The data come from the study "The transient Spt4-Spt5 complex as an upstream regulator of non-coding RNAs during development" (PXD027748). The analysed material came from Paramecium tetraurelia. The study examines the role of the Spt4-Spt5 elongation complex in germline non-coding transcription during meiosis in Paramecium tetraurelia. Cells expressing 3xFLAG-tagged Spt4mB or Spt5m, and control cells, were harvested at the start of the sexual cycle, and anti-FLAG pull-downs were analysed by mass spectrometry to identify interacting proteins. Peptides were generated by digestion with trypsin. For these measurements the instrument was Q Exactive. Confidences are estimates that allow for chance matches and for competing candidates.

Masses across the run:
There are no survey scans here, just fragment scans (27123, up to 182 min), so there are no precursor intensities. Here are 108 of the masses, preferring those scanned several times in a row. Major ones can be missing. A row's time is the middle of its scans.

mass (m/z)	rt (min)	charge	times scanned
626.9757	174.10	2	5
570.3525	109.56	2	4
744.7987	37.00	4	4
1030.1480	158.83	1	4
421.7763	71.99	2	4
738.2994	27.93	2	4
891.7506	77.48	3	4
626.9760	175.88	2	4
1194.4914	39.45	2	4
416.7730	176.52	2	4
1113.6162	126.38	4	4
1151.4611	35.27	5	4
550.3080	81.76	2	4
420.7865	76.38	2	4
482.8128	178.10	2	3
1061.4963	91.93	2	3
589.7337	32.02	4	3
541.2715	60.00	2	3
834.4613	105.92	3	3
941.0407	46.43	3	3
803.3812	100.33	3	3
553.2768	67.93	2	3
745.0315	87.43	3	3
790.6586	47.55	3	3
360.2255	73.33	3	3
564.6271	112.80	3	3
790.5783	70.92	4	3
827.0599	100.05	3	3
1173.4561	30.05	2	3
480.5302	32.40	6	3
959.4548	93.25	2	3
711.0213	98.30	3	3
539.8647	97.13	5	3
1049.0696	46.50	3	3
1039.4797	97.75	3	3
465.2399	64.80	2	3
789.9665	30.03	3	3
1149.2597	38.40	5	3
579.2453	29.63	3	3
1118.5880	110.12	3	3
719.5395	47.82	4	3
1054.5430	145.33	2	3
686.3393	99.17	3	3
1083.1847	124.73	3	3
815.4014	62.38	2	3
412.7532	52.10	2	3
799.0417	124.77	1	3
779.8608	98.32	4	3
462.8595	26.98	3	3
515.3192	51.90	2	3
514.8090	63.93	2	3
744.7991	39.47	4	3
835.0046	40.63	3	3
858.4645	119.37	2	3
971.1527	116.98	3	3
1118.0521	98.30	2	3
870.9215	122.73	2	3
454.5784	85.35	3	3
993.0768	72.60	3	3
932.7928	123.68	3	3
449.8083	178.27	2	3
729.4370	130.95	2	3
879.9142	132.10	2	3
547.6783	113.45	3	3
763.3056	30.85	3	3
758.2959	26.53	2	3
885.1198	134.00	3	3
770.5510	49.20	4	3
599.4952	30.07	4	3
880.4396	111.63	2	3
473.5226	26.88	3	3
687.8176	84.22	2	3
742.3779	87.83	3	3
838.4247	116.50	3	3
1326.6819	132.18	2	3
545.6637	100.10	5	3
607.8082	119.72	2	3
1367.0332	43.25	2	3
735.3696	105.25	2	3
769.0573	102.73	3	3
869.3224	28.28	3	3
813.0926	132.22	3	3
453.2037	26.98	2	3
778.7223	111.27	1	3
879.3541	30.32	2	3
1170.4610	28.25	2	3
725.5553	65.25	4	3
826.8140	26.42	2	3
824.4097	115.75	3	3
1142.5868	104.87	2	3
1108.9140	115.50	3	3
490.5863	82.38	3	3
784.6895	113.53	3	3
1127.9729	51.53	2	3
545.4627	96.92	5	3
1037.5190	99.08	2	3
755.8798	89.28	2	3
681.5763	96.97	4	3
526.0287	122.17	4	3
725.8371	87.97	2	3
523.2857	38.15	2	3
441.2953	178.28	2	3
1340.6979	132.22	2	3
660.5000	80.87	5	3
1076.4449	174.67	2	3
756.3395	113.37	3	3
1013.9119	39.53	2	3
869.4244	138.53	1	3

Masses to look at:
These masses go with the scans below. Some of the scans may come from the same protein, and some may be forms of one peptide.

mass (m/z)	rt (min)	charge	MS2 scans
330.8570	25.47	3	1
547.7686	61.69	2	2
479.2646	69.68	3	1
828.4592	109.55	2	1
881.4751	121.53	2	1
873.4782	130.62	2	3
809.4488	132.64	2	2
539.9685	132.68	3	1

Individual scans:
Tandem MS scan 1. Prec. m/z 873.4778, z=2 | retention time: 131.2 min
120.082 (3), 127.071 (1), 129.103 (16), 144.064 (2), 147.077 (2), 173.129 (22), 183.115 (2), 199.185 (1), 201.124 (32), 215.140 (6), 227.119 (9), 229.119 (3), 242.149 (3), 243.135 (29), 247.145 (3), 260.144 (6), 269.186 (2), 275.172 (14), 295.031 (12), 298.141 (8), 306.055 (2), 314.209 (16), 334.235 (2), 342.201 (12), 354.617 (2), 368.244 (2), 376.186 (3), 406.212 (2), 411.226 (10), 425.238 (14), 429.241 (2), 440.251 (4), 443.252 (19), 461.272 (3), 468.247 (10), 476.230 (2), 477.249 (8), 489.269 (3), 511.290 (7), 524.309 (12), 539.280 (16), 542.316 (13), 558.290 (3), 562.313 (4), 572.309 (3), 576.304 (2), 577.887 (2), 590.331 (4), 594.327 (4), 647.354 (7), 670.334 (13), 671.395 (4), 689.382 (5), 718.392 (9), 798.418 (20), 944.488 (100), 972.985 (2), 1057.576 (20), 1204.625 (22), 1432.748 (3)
Leading candidate: SILEVFIPEAGLAMKQ [99%]
Assigned peaks: y1 at 147.077 | y2 at 275.172 | y3 at 406.212 | y4 at 477.249 | y5 at 590.331 | y6 at 647.354 | y7 at 718.392 | y9 at 944.488 | y10 at 1057.576 | y11 at 1204.625 | y13 at 1432.748 | b2 at 201.124 | b3 at 314.209 | b4 at 443.252 | b5 at 542.316 | b6 at 689.382 | b2-H2O at 183.115 | b4-H2O at 425.238 | b5-H2O at 524.309 | a2 at 173.129 | LE-CO internal at 215.140 | EV internal at 229.119 | AGL internal at 242.149 | LE internal at 243.135 | VF internal at 247.145 | MK internal at 260.144 | PEA internal at 298.141 | LEV internal at 342.201 | EVF internal at 376.186 | IPEA internal at 411.226 | PEAGL internal at 468.247 | LEVF internal at 489.269 | PEAGLA internal at 539.280 | immonium F at 120.082

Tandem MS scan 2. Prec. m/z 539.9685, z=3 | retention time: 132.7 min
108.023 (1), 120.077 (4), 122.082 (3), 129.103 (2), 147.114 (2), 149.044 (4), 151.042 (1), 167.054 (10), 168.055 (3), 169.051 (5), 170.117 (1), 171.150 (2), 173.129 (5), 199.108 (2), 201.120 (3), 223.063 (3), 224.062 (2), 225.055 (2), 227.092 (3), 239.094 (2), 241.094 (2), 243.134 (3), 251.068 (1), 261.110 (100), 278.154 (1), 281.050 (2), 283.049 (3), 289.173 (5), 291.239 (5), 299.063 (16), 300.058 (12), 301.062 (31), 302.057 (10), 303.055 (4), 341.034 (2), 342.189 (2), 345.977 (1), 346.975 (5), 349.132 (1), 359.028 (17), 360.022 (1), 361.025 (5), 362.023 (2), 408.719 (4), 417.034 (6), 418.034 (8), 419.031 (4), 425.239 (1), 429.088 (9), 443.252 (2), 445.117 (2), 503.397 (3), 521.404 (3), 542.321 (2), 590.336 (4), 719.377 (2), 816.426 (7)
Compared with scan 1, the neutral mass is about 128.06 Da lighter. The peaks in common include that scan's b4 and b5. Moved by the same mass: scan 1's y2 to 147.114 (y1 here), y3 to 278.154 (y2 here), y7 to 590.336 (y6 here), y9 to 816.426 (y8 here).
Leading candidate: SILEVFIPEAGLAMK [90%]
Assigned peaks: y1 at 147.114 | y2 at 278.154 | y6 at 590.336 | y7 at 719.377 | y8 at 816.426 | y8++ at 408.719 | b4 at 443.252 | b5 at 542.321 | y1-H2O at 129.103 | b4-H2O at 425.239 | a2 at 173.129

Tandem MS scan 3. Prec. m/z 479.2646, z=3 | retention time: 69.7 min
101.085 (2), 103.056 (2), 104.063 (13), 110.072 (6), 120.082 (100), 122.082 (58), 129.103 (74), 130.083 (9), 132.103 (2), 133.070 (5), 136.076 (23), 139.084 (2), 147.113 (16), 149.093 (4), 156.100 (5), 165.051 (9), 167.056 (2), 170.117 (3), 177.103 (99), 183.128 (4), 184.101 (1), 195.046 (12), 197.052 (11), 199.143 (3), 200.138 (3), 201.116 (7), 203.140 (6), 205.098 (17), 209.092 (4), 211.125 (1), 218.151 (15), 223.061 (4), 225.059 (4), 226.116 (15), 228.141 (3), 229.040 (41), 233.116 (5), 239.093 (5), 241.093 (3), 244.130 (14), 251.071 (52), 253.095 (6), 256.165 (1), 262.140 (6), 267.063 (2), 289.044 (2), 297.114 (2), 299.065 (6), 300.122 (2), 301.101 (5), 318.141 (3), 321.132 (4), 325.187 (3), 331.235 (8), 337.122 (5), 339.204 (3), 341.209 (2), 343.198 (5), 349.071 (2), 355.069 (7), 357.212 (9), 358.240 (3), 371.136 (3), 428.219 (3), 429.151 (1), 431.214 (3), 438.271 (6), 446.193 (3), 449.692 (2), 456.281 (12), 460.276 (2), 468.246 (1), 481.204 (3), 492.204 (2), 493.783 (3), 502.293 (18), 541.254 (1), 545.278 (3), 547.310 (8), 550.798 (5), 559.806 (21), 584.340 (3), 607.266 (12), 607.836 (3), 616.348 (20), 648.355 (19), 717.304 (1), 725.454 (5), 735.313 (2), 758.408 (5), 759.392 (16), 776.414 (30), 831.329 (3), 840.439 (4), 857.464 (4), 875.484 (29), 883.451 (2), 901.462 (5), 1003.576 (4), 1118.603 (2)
Leading candidate: GFLDKVQTSEIAK [99%]
Assigned peaks: y1 at 147.113 | y2 at 218.151 | y3 at 331.235 | y4 at 460.276 | y5 at 547.310 | y6 at 648.355 | y7 at 776.414 | y8 at 875.484 | y9 at 1003.576 | y9++ at 502.293 | y10 at 1118.603 | y10++ at 559.806 | y11++ at 616.348 | b2 at 205.098 | y1-H2O at 129.103 | y2-H2O at 200.138 | y7-H2O at 758.408 | y7-NH3 at 759.392 | y8-H2O at 857.464 | y9-NH3++ at 493.783 | y10-H2O++ at 550.798 | y11-NH3++ at 607.836 | a2 at 177.103 | DK internal at 244.130 | DKV internal at 343.198 | LDK internal at 357.212 | TSEI internal at 431.214 | LDKV internal at 456.281 | immonium F at 120.082

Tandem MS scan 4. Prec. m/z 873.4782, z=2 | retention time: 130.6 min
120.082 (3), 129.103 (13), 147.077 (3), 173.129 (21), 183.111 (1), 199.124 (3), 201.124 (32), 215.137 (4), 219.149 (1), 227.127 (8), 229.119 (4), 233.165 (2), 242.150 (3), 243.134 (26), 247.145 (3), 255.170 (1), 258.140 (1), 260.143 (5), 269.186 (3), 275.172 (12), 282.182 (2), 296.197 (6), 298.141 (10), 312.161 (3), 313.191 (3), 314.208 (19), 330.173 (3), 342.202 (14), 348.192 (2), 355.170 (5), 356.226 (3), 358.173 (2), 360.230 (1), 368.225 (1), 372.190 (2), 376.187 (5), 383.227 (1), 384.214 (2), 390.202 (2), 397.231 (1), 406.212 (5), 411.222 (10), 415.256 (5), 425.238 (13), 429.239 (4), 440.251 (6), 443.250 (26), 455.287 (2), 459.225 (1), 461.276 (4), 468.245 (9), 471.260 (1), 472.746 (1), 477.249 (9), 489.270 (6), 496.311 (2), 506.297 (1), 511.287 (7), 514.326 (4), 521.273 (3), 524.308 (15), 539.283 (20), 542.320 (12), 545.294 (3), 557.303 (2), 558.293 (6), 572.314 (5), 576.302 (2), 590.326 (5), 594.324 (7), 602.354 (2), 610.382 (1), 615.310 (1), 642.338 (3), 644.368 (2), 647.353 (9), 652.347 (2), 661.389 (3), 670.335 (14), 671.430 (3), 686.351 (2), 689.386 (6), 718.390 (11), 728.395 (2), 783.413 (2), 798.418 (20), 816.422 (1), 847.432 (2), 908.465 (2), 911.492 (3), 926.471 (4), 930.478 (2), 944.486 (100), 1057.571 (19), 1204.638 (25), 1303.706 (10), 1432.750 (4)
The same precursor as scan 1. Recurring here: scan 1's y3, y4, y6, y7, y9, y10, y11 and y13.
Leading candidate: SILEVFIPEAGLAMKQ [99%]
Assigned peaks: y1 at 147.077 | y2 at 275.172 | y3 at 406.212 | y4 at 477.249 | y6 at 647.353 | y7 at 718.390 | y8 at 847.432 | y9 at 944.486 | y9++ at 472.746 | y10 at 1057.571 | y11 at 1204.638 | y12 at 1303.706 | y13 at 1432.750 | b2 at 201.124 | b3 at 314.208 | b4 at 443.250 | b5 at 542.320 | b6 at 689.386 | y9-H2O at 926.471 | b2-H2O at 183.111 | b3-H2O at 296.197 | b4-H2O at 425.238 | b5-H2O at 524.308 | a2 at 173.129 | a4 at 415.256 | a5 at 514.326 | a6 at 661.389 | LE-CO internal at 215.137 | VF-CO internal at 219.149 | EV internal at 229.119 | AGL internal at 242.150 | LE internal at 243.134 | VF internal at 247.145 | MK internal at 260.143 | PEA internal at 298.141 | LEV internal at 342.202 | VFI internal at 360.230 | EVF internal at 376.187 | IPEA internal at 411.222 | ILEV internal at 455.287 | PEAGL internal at 468.245 | LEVF internal at 489.270 | PEAGLA internal at 539.283 | immonium F at 120.082

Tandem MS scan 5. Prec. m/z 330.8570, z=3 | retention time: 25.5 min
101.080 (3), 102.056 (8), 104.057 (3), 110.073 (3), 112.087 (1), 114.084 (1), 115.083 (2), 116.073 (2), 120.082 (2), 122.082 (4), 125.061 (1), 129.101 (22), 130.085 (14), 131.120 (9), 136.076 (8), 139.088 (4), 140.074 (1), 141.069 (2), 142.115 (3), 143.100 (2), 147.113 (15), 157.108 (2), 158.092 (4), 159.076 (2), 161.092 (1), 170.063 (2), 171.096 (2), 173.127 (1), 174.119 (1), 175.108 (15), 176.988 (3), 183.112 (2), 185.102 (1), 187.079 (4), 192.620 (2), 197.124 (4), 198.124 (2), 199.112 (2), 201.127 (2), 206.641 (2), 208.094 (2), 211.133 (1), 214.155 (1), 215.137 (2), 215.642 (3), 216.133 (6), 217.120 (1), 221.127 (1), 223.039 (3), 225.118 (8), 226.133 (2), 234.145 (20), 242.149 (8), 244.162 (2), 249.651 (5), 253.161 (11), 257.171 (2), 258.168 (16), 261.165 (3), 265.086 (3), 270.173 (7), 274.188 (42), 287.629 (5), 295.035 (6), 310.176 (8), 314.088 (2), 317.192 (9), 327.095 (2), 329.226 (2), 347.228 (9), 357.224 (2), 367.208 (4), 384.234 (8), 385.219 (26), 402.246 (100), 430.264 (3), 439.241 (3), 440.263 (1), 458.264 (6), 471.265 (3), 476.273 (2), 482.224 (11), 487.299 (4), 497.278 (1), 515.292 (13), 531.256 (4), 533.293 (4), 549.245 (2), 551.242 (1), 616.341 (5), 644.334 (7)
Leading candidate: IRSTGELSK [99%]
Assigned peaks: y1 at 147.113 | y2 at 234.145 | y3 at 347.228 | y3++ at 174.119 | y4 at 476.273 | y5 at 533.293 | y8++ at 439.241 | b3 at 357.224 | b4 at 458.264 | b5 at 515.292 | b6 at 644.334 | y1-H2O at 129.101 | y1-NH3 at 130.085 | y2-H2O at 216.133 | y2-NH3 at 217.120 | b4-H2O at 440.263 | b4-NH3++ at 221.127 | b5-H2O at 497.278 | a3 at 329.226 | a5 at 487.299 | a6 at 616.341 | immonium E at 102.056 | immonium R-NH3 at 112.087

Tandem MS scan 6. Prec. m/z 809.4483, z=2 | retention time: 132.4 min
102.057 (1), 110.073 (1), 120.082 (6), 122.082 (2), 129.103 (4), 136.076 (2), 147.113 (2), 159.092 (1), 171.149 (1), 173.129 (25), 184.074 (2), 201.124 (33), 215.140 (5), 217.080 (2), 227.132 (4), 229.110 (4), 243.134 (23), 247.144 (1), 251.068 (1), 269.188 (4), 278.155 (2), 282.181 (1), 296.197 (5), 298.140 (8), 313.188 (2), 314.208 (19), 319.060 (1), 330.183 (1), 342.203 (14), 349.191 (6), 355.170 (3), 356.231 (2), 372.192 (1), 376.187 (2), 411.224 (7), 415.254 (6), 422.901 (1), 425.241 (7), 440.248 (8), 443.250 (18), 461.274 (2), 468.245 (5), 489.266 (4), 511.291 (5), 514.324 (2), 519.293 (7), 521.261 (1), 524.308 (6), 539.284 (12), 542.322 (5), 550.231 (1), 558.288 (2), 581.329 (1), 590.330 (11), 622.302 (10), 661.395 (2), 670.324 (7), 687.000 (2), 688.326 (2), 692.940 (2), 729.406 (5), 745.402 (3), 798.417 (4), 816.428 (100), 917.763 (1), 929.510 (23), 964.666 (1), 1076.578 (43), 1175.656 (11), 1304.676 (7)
Same neutral mass as scan 2, in a different charge state and at about the same time. The peaks in common include that scan's b4, b5, y1, y2, y6 and y8.
Leading candidate: SILEVFIPEAGLAMK [99%]
Assigned peaks: y1 at 147.113 | y2 at 278.155 | y3 at 349.191 | y5 at 519.293 | y6 at 590.330 | y8 at 816.428 | y9 at 929.510 | y10 at 1076.578 | y11 at 1175.656 | y12 at 1304.676 | b2 at 201.124 | b3 at 314.208 | b4 at 443.250 | b5 at 542.322 | y1-H2O at 129.103 | y8-H2O at 798.417 | b3-H2O at 296.197 | b4-H2O at 425.241 | b5-H2O at 524.308 | a2 at 173.129 | a4 at 415.254 | a5 at 514.324 | LE-CO internal at 215.140 | LE internal at 243.134 | VF internal at 247.144 | PEA internal at 298.140 | AGLA internal at 313.188 | LEV internal at 342.203 | EVF internal at 376.187 | IPEA internal at 411.224 | PEAGL internal at 468.245 | PEAGLA internal at 539.284 | immonium E at 102.057 | immonium F at 120.082

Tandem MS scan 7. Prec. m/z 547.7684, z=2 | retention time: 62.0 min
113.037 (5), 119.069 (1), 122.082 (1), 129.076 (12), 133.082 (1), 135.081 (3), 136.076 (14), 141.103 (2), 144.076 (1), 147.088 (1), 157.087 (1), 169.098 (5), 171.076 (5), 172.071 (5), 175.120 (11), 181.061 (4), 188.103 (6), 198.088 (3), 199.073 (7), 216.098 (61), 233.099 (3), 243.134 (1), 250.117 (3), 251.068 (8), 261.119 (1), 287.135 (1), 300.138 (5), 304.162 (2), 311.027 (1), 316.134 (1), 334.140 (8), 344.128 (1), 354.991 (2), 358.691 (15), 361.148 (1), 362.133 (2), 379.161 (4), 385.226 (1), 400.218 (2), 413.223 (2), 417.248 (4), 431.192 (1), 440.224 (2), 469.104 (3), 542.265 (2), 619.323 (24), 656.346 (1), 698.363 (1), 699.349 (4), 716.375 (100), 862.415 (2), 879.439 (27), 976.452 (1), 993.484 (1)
Leading candidate: TNYPAMLER [99%]
Assigned peaks: y1 at 175.120 | y2 at 304.162 | y3 at 417.248 | y5 at 619.323 | y6 at 716.375 | y6++ at 358.691 | y7 at 879.439 | y7++ at 440.224 | y8 at 993.484 | b2 at 216.098 | b3 at 379.161 | y2-NH3 at 287.135 | y3-NH3 at 400.218 | y6-H2O at 698.363 | y6-NH3 at 699.349 | y7-NH3 at 862.415 | y8-NH3 at 976.452 | b2-H2O at 198.088 | b2-NH3 at 199.073 | b3-H2O at 361.148 | b3-NH3 at 362.133 | a2 at 188.103 | PA-CO internal at 141.103 | PA internal at 169.098 | LE internal at 243.134 | PAM internal at 300.138 | PAML internal at 413.223 | PAMLE internal at 542.265 | immonium Y at 136.076

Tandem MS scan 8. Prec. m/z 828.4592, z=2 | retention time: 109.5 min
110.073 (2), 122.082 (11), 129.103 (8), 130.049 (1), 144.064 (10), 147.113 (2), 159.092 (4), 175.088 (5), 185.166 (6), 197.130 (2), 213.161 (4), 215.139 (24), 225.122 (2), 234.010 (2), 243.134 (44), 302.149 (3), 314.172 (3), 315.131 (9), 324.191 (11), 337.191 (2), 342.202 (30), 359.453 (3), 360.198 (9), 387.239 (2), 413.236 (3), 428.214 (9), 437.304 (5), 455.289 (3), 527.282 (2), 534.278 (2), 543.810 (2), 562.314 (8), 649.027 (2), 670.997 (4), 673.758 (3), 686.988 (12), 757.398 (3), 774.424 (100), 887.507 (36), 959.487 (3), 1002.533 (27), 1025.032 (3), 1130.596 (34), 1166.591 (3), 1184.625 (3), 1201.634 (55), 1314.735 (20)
Leading candidate: EIVIAQDIPGFIANR [99%]
Assigned peaks: y3 at 360.198 | y7 at 774.424 | y8 at 887.507 | y9 at 1002.533 | y10 at 1130.596 | y11 at 1201.634 | y12 at 1314.735 | b2 at 243.134 | b3 at 342.202 | b4 at 455.289 | y7-NH3 at 757.398 | b2-H2O at 225.122 | b3-H2O at 324.191 | b11-NH3 at 1166.591 | a2 at 215.139 | IV-CO internal at 185.166 | IV internal at 213.161 | PGF internal at 302.149 | AQD internal at 315.131 | IAQD internal at 428.214

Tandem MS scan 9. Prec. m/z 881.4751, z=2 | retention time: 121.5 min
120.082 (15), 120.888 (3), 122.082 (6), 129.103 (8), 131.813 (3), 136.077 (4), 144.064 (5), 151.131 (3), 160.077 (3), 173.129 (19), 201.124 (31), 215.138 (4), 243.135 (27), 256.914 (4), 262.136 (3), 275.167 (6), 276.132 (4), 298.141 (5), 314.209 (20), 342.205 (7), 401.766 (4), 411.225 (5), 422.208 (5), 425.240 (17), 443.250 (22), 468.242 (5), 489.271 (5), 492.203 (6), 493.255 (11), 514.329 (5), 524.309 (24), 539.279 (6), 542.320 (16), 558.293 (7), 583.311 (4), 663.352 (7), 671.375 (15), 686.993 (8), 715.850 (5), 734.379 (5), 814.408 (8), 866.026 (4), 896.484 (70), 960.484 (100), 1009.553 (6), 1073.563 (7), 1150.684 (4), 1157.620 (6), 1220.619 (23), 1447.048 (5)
Relative to scan 4, this peptide measures about 15.99 Da heavier. The peaks in common include scan 4's b2, b3, b4 and b5. Shifted by that mass: that scan's y3 to 422.208, y6 to 663.352, y7 to 734.379, y9 to 960.484, y10 to 1073.563.
Leading candidate: SILEVFIPEAGLAM[Oxidation]KQ [99%]
Assigned peaks: y3 at 422.208 | y6 at 663.352 | y7 at 734.379 | y9 at 960.484 | y10 at 1073.563 | b2 at 201.124 | b3 at 314.209 | b4 at 443.250 | b5 at 542.320 | y9-CH4SO at 896.484 | b4-H2O at 425.240 | b5-H2O at 524.309 | b6-H2O at 671.375 | a2 at 173.129 | LE-CO internal at 215.138 | LE internal at 243.135 | PEA internal at 298.141 | LEV internal at 342.205 | IPEA internal at 411.225 | LEVF internal at 489.271 | immonium F at 120.082

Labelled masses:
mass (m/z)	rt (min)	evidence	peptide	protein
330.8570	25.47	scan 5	IRSTGELSK	ATP synthase subunit alpha (A0DB02)
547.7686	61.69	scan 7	TNYPAMLER	ATP synthase subunit alpha (A0DB02)
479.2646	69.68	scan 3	GFLDKVQTSEIAK	ATP synthase subunit alpha (A0DB02)
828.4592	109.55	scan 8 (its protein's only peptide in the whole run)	EIVIAQDIPGFIANR	3-hydroxybutyryl-CoA dehydrogenase (A0E8N7) (rests on one peptide)
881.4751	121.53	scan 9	SILEVFIPEAGLAM[Oxidation]KQ	ATP synthase subunit alpha (A0DB02)
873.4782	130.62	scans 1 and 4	SILEVFIPEAGLAMKQ	ATP synthase subunit alpha (A0DB02)
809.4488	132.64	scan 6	SILEVFIPEAGLAMK	ATP synthase subunit alpha (A0DB02)
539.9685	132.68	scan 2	SILEVFIPEAGLAMK	ATP synthase subunit alpha (A0DB02)

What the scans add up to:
- Scans 1, 2, 3, 4, 5, 6, 7 and 9: 5 peptides of ATP synthase subunit alpha (GSPATT00039376001, A0DB02). These scans cover residues 473-485, 496-513 and 521-536 of its 536 residues.